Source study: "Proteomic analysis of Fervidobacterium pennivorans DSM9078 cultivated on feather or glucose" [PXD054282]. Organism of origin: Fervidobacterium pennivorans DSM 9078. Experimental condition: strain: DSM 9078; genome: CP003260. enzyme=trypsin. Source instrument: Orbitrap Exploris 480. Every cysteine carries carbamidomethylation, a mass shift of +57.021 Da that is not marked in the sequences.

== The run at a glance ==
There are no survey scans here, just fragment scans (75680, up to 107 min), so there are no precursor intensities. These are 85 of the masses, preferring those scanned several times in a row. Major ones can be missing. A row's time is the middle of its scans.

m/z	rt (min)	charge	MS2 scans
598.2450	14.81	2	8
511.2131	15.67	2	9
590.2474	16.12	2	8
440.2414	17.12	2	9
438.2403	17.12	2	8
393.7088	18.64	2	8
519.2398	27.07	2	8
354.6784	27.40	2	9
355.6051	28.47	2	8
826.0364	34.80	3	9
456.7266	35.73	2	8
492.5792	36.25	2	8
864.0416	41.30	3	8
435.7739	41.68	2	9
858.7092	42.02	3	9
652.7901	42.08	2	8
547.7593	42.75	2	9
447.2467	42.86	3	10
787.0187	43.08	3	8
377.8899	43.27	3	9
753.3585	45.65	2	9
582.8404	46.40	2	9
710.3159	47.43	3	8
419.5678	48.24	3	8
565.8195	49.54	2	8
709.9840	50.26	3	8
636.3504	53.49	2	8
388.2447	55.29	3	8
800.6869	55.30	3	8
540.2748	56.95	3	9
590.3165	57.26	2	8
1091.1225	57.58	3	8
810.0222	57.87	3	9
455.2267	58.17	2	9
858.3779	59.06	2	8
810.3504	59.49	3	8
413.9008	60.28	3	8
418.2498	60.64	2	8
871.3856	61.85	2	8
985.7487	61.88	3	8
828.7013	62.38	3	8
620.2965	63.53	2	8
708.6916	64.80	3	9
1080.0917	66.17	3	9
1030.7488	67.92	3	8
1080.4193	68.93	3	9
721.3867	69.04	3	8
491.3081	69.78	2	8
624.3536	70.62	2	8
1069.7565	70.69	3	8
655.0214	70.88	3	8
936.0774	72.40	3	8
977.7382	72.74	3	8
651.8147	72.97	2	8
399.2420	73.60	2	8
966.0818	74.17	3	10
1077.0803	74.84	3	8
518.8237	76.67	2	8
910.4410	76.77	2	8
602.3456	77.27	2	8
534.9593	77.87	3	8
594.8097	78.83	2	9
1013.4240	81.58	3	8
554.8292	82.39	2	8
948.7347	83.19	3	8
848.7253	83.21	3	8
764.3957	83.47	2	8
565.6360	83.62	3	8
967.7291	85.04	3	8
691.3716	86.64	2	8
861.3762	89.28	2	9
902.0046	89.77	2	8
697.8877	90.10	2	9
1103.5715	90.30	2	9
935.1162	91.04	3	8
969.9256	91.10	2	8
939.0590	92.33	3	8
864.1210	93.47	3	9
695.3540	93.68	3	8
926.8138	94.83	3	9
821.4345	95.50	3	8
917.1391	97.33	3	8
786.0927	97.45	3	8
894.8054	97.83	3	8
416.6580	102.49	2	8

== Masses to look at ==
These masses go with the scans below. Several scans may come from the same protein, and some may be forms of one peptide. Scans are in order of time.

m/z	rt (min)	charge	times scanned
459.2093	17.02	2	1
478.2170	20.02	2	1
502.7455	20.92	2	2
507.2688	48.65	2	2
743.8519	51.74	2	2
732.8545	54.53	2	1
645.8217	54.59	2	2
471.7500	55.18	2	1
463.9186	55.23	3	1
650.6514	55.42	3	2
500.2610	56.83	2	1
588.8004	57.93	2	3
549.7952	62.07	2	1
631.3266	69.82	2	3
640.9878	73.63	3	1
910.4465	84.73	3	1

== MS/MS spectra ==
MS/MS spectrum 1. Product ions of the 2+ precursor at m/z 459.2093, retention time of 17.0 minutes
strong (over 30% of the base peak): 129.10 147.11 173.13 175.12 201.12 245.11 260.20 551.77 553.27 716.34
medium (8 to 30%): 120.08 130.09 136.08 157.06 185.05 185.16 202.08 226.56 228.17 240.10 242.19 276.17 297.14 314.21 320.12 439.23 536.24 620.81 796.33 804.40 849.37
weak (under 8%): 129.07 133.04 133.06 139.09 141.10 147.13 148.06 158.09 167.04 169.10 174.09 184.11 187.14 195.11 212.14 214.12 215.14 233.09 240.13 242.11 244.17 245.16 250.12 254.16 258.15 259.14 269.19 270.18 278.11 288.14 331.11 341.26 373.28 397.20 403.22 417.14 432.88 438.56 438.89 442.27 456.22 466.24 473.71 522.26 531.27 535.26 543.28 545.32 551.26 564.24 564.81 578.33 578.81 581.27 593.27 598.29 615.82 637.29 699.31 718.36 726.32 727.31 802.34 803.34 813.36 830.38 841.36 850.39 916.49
Best candidate: SNYNYTR
ID confidence: 99%
Peak assignments:
136.08 → imm Y
158.09 → y1-NH3
174.09 → a2
175.12 → y1
185.05 → b2-NH3
202.08 → b2
259.14 → y2-NH3
276.17 → y2
439.23 → y3
535.26 → y4-H2O
536.24 → y4-NH3
553.27 → y4
699.31 → y5-NH3
716.34 → y5
813.36 → y6-NH3
830.38 → y6

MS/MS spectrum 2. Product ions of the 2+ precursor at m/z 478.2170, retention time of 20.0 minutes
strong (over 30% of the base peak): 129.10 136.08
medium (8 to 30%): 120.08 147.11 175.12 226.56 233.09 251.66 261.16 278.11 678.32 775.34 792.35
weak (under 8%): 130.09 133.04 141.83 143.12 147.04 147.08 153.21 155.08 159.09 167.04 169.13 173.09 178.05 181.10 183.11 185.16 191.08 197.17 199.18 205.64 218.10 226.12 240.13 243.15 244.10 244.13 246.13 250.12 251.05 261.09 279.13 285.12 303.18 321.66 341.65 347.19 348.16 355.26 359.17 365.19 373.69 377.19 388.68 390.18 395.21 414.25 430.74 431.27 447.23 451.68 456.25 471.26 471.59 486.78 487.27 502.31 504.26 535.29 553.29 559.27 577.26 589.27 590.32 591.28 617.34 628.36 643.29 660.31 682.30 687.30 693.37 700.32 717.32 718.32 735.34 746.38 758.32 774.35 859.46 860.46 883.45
Best candidate: YNSSGWNK
ID confidence: 99%
Peak assignments:
129.10 → y1-H2O
130.09 → y1-NH3
136.08 → imm Y
147.11 → y1
159.09 → imm W
243.15 → y2-H2O
244.13 → y2-NH3
250.12 → a2
261.09 → b2-NH3
261.16 → y2
278.11 → b2
447.23 → y3
504.26 → y4
591.28 → y5
660.31 → y6-H2O
678.32 → y6
774.35 → y7-H2O
775.34 → y7-NH3
792.35 → y7

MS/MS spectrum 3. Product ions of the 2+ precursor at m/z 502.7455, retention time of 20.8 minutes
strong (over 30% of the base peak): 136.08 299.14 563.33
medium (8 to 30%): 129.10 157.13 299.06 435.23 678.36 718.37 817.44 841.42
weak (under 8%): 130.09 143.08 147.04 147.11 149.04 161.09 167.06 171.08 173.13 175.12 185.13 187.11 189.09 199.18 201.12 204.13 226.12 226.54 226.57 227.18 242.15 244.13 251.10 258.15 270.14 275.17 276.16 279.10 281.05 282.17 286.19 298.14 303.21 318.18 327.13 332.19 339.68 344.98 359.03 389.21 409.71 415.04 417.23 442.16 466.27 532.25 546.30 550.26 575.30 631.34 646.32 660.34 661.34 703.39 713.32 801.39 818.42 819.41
Best candidate: YYDPYRK
ID confidence: 99%
Peak assignments:
129.10 → y1-H2O
130.09 → y1-NH3
136.08 → imm Y
147.11 → y1
251.10 → int(YD-CO)
279.10 → int(YD)
282.17 → y4(2+)
286.19 → y2-NH3
299.14 → a2
303.21 → y2
327.13 → b2
339.68 → y5(2+)
417.23 → int(PYR)
442.16 → b3
466.27 → y3
532.25 → int(DPYR)
546.30 → y4-NH3
563.33 → y4
660.34 → y5-H2O
661.34 → y5-NH3
678.36 → y5
841.42 → y6

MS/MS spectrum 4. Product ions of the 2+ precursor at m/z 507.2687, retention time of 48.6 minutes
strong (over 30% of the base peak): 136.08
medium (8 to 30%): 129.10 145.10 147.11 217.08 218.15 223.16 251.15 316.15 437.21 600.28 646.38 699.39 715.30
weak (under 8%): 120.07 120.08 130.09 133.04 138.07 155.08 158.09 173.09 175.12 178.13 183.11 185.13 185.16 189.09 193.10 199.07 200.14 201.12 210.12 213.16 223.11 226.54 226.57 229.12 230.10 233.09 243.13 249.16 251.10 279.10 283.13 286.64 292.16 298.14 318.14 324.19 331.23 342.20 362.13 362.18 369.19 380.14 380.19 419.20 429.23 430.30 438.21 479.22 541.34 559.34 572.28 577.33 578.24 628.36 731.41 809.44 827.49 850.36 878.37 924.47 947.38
Best candidate: TAYKIPGYT
ID confidence: 45%
Other contenders: none of these, 55%
Peak assignments:
120.07 → y1
136.08 → imm Y
145.10 → a2
155.08 → b2-H2O
173.09 → b2
283.13 → y2
318.14 → b3-H2O
419.20 → y4-H2O
577.33 → b5
731.41 → b7

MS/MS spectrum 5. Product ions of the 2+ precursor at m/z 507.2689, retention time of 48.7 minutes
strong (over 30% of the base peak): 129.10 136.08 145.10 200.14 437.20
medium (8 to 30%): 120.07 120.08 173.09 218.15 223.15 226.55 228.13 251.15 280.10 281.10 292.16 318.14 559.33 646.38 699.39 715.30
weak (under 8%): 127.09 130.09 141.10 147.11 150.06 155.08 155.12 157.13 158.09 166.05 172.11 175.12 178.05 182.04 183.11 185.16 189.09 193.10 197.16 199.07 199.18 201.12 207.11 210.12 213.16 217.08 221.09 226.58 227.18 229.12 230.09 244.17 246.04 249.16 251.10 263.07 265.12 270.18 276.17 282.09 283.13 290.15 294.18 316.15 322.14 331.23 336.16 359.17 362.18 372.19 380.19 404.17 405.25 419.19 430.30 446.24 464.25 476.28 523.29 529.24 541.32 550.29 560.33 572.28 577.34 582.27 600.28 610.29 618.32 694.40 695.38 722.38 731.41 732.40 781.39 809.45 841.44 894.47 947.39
Best candidate: TAYKIPGYT
ID confidence: 98%
Peak assignments:
120.07 → y1
136.08 → imm Y
145.10 → a2
155.08 → b2-H2O
173.09 → b2
193.10 → int(GY-CO)
221.09 → int(GY)
265.12 → y2-H2O
283.13 → y2
292.16 → int(YK)
318.14 → b3-H2O
322.14 → y3-H2O
336.16 → b3
405.25 → int(YKI)
419.19 → y4-H2O
437.20 → y4
446.24 → b4-H2O
464.25 → b4
476.28 → int(AYKI)
550.29 → y5
559.33 → b5-H2O
577.34 → b5
731.41 → b7
841.44 → y7
894.47 → b8

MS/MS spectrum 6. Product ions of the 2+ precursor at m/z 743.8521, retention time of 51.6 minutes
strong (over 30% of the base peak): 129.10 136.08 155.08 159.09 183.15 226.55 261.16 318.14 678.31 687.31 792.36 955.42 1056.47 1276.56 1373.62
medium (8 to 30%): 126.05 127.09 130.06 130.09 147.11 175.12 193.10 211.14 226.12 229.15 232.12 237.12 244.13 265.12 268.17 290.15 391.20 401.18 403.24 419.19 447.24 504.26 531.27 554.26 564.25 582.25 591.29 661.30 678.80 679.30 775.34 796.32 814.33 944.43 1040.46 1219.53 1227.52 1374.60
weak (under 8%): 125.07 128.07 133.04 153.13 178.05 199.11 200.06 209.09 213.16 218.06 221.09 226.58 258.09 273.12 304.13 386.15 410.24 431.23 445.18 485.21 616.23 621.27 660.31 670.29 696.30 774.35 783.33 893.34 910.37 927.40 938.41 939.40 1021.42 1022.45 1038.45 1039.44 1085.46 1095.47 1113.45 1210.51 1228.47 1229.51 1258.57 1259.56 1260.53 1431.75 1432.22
Relative to scan 2, the neutral mass is about 531.27 Da heavier. Recurring here: that scan's y1, y2, y3, y4, y5 and y7.
Best candidate: IPGYTYNSSGWNK
ID confidence: 99%
Peak assignments:
127.09 → int(PG-CO)
129.10 → y1-H2O
130.09 → y1-NH3
136.08 → imm Y
147.11 → y1
155.08 → int(PG)
159.09 → imm W
183.15 → a2
193.10 → int(GY-CO)
211.14 → b2
221.09 → int(GY)
237.12 → int(YT-CO)
244.13 → y2-NH3
261.16 → y2
265.12 → int(YT)
268.17 → b3
318.14 → int(PGY)
403.24 → a4
419.19 → int(PGYT)
431.23 → b4
445.18 → int(SGWN)
447.24 → y3
504.26 → y4
582.25 → int(PGYTY)
591.29 → y5
660.31 → y6-H2O
661.30 → y6-NH3
687.31 → y12(2+)
696.30 → int(PGYTYN)
774.35 → y7-H2O
775.34 → y7-NH3
792.36 → y7
955.42 → y8
1038.45 → y9-H2O
1039.44 → y9-NH3
1056.47 → y9
1219.53 → y10
1276.56 → y11
1373.62 → y12

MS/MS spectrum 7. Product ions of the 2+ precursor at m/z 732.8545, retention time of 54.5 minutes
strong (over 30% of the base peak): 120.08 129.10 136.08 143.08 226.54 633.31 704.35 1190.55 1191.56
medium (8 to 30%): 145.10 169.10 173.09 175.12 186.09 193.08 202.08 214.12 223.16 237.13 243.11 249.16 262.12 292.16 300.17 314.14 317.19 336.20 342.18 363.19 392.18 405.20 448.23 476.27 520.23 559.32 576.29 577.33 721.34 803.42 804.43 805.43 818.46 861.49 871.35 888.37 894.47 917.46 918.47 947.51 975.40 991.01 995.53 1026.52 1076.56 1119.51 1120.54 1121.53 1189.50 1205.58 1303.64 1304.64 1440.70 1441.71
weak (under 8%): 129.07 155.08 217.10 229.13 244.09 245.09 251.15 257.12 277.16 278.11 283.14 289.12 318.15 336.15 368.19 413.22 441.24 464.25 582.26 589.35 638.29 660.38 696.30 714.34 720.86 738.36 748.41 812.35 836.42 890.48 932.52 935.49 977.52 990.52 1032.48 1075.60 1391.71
Relative to scan 5, the neutral mass is about 451.17 Da heavier. Shared peaks include that scan's b2, b3, b4, b5 and b8. Moved by the same mass: that scan's y4 to 888.37 (y8 here).
Best candidate: TAYKIPGYTYNSS
ID confidence: 90%
Peak assignments:
136.08 → imm Y
145.10 → a2
155.08 → b2-H2O
173.09 → b2
193.08 → y2
289.12 → y3-H2O
318.15 → b3-H2O
336.15 → b3
464.25 → b4
559.32 → b5-H2O
577.33 → b5
638.29 → y11-NH3(2+)
871.35 → y8-NH3
888.37 → y8
894.47 → b8
977.52 → b9-H2O
995.53 → b9

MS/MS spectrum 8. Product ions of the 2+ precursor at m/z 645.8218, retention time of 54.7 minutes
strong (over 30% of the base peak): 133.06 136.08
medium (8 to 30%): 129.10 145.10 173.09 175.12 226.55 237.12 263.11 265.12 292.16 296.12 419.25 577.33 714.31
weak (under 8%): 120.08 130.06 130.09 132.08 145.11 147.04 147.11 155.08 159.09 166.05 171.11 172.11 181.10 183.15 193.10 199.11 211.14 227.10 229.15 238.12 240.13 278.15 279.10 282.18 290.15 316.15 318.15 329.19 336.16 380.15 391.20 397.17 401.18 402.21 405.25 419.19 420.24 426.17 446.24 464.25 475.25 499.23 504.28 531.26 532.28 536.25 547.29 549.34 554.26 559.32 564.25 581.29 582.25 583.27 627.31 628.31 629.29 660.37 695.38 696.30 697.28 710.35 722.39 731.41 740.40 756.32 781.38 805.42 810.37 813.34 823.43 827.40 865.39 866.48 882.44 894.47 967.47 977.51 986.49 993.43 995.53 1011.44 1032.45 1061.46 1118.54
Compared with scan 7, this peptide measures about 174.07 Da lighter. Shared peaks include that scan's b2, b3, b4, b5 and b8. Shifted by that mass: that scan's y8 to 714.31 (y6 here).
Best candidate: TAYKIPGYTYN
ID confidence: 99%
Peak assignments:
133.06 → y1
136.08 → imm Y
145.10 → a2
155.08 → b2-H2O
173.09 → b2
183.15 → int(IP-CO)
211.14 → int(IP)
237.12 → int(YT-CO)
265.12 → int(YT)
279.10 → y2-NH3
292.16 → int(YK)
296.12 → y2
318.15 → b3-H2O
336.16 → b3
380.15 → y3-NH3
397.17 → y3
405.25 → int(YKI)
446.24 → b4-H2O
464.25 → b4
549.34 → a5
559.32 → b5-H2O
577.33 → b5
696.30 → y6-H2O
697.28 → y6-NH3
714.31 → y6
731.41 → b7
810.37 → y7-NH3
827.40 → y7
866.48 → a8
894.47 → b8
977.51 → b9-H2O
1118.54 → y9

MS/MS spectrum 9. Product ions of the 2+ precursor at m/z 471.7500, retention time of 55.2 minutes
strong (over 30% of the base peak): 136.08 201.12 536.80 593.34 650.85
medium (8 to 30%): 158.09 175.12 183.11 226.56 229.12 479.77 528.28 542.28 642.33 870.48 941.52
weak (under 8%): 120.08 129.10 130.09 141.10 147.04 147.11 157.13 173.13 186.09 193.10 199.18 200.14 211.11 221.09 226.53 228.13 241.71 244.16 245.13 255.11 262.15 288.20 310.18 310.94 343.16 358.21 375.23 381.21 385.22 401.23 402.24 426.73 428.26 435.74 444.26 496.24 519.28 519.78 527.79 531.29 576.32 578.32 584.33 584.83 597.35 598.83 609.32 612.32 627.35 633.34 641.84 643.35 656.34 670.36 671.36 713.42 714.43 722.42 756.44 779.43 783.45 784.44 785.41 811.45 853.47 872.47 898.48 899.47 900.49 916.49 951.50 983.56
Best candidate: YGLIDAYK
ID confidence: 90%
Peak assignments:
129.10 → y1-H2O
130.09 → y1-NH3
136.08 → imm Y
147.11 → y1
193.10 → a2
221.09 → b2
310.18 → y2
381.21 → y3
496.24 → y4
609.32 → y5
722.42 → y6
779.43 → y7

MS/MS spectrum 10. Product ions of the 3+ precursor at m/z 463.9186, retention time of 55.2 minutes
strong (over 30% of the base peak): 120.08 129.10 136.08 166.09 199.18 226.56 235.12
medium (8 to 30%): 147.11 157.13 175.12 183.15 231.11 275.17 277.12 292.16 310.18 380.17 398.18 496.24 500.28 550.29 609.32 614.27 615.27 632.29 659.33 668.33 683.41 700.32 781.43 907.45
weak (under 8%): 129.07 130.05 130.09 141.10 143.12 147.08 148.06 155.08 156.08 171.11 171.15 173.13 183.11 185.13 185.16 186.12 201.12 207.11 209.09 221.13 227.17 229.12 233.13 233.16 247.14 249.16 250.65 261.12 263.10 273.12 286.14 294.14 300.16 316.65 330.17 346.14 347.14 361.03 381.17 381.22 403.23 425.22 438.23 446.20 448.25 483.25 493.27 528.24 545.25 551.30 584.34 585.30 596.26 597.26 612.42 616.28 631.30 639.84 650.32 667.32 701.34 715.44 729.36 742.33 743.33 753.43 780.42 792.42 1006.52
Against scan 9, this peptide measures about 447.25 Da heavier. Shared peaks include scan 9's y1, y2, y3, y4 and y5. Moved by the same mass: scan 9's b2 to 668.33 (b6 here).
Best candidate: KYVGYGLIDAYK
ID confidence: 99%
Peak assignments:
129.10 → y1-H2O
130.09 → y1-NH3
136.08 → imm Y
147.08 → y2-NH3(2+)
147.11 → y1
292.16 → b2
300.16 → int(IDA)
310.18 → y2
381.22 → y3
448.25 → b4
496.24 → y4
609.32 → y5
650.32 → b6-H2O
668.33 → b6
753.43 → a7
781.43 → b7

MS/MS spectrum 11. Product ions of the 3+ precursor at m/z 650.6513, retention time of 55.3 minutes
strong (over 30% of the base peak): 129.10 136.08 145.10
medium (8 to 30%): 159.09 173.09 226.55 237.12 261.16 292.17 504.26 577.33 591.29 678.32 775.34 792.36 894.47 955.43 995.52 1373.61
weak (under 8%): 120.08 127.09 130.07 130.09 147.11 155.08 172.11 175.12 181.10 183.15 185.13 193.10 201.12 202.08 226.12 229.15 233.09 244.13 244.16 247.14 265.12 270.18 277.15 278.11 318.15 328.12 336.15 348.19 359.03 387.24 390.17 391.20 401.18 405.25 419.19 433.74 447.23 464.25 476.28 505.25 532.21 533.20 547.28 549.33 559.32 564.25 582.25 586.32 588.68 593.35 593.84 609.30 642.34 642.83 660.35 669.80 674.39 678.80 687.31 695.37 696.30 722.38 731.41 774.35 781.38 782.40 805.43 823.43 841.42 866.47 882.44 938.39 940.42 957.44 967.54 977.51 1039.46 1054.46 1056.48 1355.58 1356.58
Against scan 6, the neutral mass is about 463.24 Da heavier. Shared peaks include scan 6's y3, y4, y5, y7, y8, y9, y12 and y12(2+). Shifted by that mass: that scan's b2 to 674.39 (b6 here), b3 to 731.41 (b7 here), b4 to 894.47 (b8 here).
Best candidate: TAYKIPGYTYNSSGWNK
ID confidence: 99%
Peak assignments:
129.10 → y1-H2O
130.09 → y1-NH3
136.08 → imm Y
145.10 → a2
147.11 → y1
155.08 → b2-H2O
159.09 → imm W
173.09 → b2
202.08 → int(NS)
237.12 → int(YT-CO)
244.13 → y2-NH3
261.16 → y2
265.12 → int(YT)
278.11 → int(YN)
292.17 → int(YK)
318.15 → b3-H2O
336.15 → b3
405.25 → int(YKI)
419.19 → int(PGYT)
447.23 → y3
464.25 → b4
504.26 → y4
559.32 → b5-H2O
577.33 → b5
582.25 → int(PGYTY)
591.29 → y5
674.39 → b6
678.32 → y6
678.80 → y12-NH3(2+)
687.31 → y12(2+)
696.30 → int(PGYTYN)
731.41 → b7
774.35 → y7-H2O
775.34 → y7-NH3
792.36 → y7
866.47 → a8
894.47 → b8
938.39 → y8-NH3
955.43 → y8
977.51 → b9-H2O
995.52 → b9
1056.48 → y9
1356.58 → y12-NH3
1373.61 → y12

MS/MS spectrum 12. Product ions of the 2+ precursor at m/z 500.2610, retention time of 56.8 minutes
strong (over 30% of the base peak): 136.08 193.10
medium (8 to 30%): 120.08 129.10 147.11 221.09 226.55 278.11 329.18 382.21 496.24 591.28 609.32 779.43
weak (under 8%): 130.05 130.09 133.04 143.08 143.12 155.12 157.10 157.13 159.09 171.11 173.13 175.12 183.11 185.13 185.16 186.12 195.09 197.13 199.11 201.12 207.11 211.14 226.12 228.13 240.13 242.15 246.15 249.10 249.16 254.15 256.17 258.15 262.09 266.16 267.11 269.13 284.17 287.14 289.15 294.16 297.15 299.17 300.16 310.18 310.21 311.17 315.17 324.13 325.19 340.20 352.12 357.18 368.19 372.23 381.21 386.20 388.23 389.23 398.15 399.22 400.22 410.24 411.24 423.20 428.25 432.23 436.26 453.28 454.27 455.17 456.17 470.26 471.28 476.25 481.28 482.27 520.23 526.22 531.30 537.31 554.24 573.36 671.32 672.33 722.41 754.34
Compared with scan 9, the neutral mass is about 57.02 Da heavier. Shared peaks include scan 9's y1, y2, y3, y4, y5, y6 and y7. Shifted by that mass: scan 9's b2 to 278.11 (b3 here).
Best candidate: GYGLIDAYK
ID confidence: 99%
Peak assignments:
129.10 → y1-H2O
130.09 → y1-NH3
136.08 → imm Y
143.12 → int(GL-CO)
147.11 → y1
171.11 → int(GL)
193.10 → a2
221.09 → b2
278.11 → b3
300.16 → int(IDA)
310.18 → y2
381.21 → y3
399.22 → int(GLID)
496.24 → y4
609.32 → y5
672.33 → b7-H2O
722.41 → y6
779.43 → y7

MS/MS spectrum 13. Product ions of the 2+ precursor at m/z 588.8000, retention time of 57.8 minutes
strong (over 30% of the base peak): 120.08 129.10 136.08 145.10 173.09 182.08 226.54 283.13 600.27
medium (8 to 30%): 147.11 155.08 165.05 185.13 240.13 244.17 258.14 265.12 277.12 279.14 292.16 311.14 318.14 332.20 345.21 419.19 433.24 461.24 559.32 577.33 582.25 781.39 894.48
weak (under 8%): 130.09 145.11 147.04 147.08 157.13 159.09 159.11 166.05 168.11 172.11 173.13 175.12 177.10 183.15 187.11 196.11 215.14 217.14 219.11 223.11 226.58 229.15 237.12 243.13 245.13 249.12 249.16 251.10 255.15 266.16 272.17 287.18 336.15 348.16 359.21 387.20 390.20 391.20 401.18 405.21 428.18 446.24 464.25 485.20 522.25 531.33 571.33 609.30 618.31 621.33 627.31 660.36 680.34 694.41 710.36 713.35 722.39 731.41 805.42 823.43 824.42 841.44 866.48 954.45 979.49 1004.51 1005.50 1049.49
Against scan 8, the neutral mass is about 114.04 Da lighter. The peaks in common include that scan's b2, b3, b4, b5, b7 and b8. Shifted by that mass: scan 8's y2 to 182.08 (y1 here), y3 to 283.13 (y2 here), y6 to 600.27 (y5 here), y7 to 713.35 (y6 here), y9 to 1004.51 (y8 here).
Best candidate: TAYKIPGYTY
ID confidence: 99%
Peak assignments:
136.08 → imm Y
145.10 → a2
155.08 → b2-H2O
173.09 → b2
182.08 → y1
265.12 → y2-H2O
283.13 → y2
292.16 → int(YK)
318.14 → b3-H2O
336.15 → b3
419.19 → int(PGYT)
428.18 → y3-H2O
446.24 → b4-H2O
464.25 → b4
485.20 → y4-H2O
559.32 → b5-H2O
577.33 → b5
582.25 → y5-H2O
600.27 → y5
713.35 → y6
731.41 → b7
823.43 → y7-H2O
824.42 → y7-NH3
841.44 → y7
894.48 → b8
1004.51 → y8

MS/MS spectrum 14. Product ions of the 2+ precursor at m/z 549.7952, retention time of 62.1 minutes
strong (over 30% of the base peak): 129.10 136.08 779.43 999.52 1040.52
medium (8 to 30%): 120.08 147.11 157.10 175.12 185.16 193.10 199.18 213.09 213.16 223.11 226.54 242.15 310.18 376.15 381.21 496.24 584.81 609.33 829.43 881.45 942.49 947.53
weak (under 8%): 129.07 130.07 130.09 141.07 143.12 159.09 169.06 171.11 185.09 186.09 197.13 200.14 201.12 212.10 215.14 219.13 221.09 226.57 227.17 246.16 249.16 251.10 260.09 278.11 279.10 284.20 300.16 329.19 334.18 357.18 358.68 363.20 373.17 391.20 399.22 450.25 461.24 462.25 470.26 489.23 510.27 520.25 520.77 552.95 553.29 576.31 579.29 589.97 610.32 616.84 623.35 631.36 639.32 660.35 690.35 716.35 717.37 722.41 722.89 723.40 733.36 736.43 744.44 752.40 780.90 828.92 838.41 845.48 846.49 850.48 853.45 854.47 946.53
Relative to scan 12, the neutral mass is about 99.07 Da heavier. Recurring here: scan 12's y1, y2, y3, y4, y5, y6 and y7.
Best candidate: VGYGLIDAYK
ID confidence: 99%
Peak assignments:
129.10 → a2
130.09 → y1-NH3
136.08 → imm Y
147.11 → y1
157.10 → b2
278.11 → int(GYG)
284.20 → int(GLI)
300.16 → int(IDA)
310.18 → y2
334.18 → int(YGL)
363.20 → y3-H2O
381.21 → y3
391.20 → int(GYGL)
399.22 → int(GLID)
496.24 → y4
609.33 → y5
722.41 → y6
779.43 → y7
942.49 → y8
999.52 → y9

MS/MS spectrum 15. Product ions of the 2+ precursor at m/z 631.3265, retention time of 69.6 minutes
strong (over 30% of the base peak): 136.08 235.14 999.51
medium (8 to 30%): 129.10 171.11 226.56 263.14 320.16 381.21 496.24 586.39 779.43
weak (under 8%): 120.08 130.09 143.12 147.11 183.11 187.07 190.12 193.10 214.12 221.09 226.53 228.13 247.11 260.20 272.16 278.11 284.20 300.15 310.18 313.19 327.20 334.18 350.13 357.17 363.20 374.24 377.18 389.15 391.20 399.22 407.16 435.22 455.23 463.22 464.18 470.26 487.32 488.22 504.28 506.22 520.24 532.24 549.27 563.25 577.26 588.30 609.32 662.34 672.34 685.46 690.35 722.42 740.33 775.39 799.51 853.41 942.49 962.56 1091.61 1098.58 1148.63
Compared with scan 10, the neutral mass is about 128.10 Da lighter. The peaks in common include scan 10's y1, y2, y3, y4 and y5. Moved by the same mass: scan 10's b4 to 320.16 (b3 here).
Best candidate: YVGYGLIDAYK
ID confidence: 99%
Peak assignments:
129.10 → y1-H2O
130.09 → y1-NH3
136.08 → imm Y
147.11 → y1
187.07 → int(DA)
193.10 → int(GY-CO)
221.09 → int(GY)
235.14 → a2
263.14 → b2
278.11 → int(GYG)
284.20 → int(GLI)
310.18 → y2
320.16 → b3
334.18 → int(YGL)
350.13 → int(DAY)
363.20 → y3-H2O
377.18 → int(VGYG)
381.21 → y3
391.20 → int(GYGL)
399.22 → int(GLID)
496.24 → y4
609.32 → y5
779.43 → y7
942.49 → y8
999.51 → y9
1098.58 → y10
Probably co-isolated: IGEYNVVINLK, 2+, precursor 631.36. Ions: b2 171.11, y2 260.20, b3 300.15, y3 374.24, b4 463.22, y4 487.32, b5 577.26, y5 586.39, y6 685.46, y7 799.51, y8 962.56, y9 1091.61, y10 1148.63

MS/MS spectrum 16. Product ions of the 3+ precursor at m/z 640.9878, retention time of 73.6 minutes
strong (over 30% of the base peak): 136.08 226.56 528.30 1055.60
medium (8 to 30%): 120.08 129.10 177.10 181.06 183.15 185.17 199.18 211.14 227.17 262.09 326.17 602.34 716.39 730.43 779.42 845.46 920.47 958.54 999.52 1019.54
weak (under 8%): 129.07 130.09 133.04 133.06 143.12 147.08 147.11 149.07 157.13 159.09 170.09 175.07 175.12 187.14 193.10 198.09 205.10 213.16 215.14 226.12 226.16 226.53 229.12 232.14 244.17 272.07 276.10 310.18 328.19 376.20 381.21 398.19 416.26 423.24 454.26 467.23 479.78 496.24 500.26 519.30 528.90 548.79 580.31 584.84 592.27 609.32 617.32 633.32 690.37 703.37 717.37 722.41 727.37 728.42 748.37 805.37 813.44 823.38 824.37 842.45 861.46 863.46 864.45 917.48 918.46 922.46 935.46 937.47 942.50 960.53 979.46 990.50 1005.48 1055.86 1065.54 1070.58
Against scan 10, this peptide measures about 531.21 Da heavier. Shared peaks include that scan's y1, y2, y3, y4 and y5. Moved by the same mass: that scan's b2 to 823.38 (b7 here), b4 to 979.46 (b9 here).
Best candidate: SSGWNKYVGYGLIDAYK
ID confidence: 99%
Peak assignments:
129.10 → y1-H2O
130.09 → y1-NH3
136.08 → imm Y
147.08 → a2
147.11 → y1
159.09 → imm W
175.07 → b2
310.18 → y2
381.21 → y3
496.24 → y4
500.26 → y9(2+)
609.32 → y5
722.41 → y6
779.42 → y7
805.37 → b7-H2O
823.38 → b7
917.48 → y16(2+)
922.46 → b8
942.50 → y8
979.46 → b9
999.52 → y9

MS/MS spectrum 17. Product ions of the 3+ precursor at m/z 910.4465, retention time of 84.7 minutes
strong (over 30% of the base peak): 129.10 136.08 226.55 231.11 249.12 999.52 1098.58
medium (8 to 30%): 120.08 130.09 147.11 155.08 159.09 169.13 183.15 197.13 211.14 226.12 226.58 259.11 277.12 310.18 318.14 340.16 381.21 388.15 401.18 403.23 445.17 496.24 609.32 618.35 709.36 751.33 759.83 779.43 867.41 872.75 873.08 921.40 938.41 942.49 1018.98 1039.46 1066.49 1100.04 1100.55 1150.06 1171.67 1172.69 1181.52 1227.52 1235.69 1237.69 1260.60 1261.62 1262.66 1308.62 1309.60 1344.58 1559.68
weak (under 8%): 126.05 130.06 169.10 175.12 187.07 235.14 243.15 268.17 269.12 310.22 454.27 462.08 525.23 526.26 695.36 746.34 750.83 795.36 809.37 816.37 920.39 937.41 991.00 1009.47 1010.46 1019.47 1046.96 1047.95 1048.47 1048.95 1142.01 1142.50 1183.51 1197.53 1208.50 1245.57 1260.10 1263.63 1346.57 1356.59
Against scan 16, the neutral mass is about 808.38 Da heavier. Recurring here: that scan's y1, y2, y3, y4, y5, y7, y8 and y9.
Best candidate: IPGYTYNSSGWNKYVGYGLIDAYK
ID confidence: 99%
Peak assignments:
129.10 → y1-H2O
130.09 → y1-NH3
136.08 → imm Y
147.11 → y1
159.09 → imm W
183.15 → a2
211.14 → b2
268.17 → b3
310.18 → y2
318.14 → int(PGY)
381.21 → y3
496.24 → y4
609.32 → y5
779.43 → y7
809.37 → b7
816.37 → b14(2+)
872.75 → y23(3+)
873.08 → y23(3+) 13C
942.49 → y8
999.52 → y9
1098.58 → y10
1150.06 → y20(2+)
1260.10 → y22(2+)
1260.60 → y22(2+) 13C
1308.62 → y23(2+)

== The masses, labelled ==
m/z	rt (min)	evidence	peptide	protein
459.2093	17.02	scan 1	SNYNYTR	Subtilisin-like serine protease (H9UCM0)
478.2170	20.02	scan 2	YNSSGWNK	Subtilisin-like serine protease (H9UCM0)
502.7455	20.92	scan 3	YYDPYRK	Subtilisin-like serine protease (H9UCM0)
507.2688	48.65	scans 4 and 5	TAYKIPGYT	Subtilisin-like serine protease (H9UCM0)
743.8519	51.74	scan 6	IPGYTYNSSGWNK	Subtilisin-like serine protease (H9UCM0)
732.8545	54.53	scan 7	TAYKIPGYTYNSS	Subtilisin-like serine protease (H9UCM0)
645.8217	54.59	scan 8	TAYKIPGYTYN	Subtilisin-like serine protease (H9UCM0)
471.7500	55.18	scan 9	YGLIDAYK	Subtilisin-like serine protease (H9UCM0)
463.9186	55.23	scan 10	KYVGYGLIDAYK	Subtilisin-like serine protease (H9UCM0)
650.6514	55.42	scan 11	TAYKIPGYTYNSSGWNK	Subtilisin-like serine protease (H9UCM0)
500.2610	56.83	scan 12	GYGLIDAYK	Subtilisin-like serine protease (H9UCM0)
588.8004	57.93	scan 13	TAYKIPGYTY	Subtilisin-like serine protease (H9UCM0)
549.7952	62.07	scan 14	VGYGLIDAYK	Subtilisin-like serine protease (H9UCM0)
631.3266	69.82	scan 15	YVGYGLIDAYK	Subtilisin-like serine protease (H9UCM0)
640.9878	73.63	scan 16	SSGWNKYVGYGLIDAYK	Subtilisin-like serine protease (H9UCM0)
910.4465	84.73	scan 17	IPGYTYNSSGWNKYVGYGLIDAYK	Subtilisin-like serine protease (H9UCM0)

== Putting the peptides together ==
- Scans 1, 2, 3, 5, 6, 7, 8, 9, 10, 11, 12, 13, 14, 15, 16 and 17: 16 peptides of Subtilisin-like serine protease (Ferpe_1165, H9UCM0). These scans cover residues 315-328 and 408-435 of its 439 residues. Scan 4 may belong here too.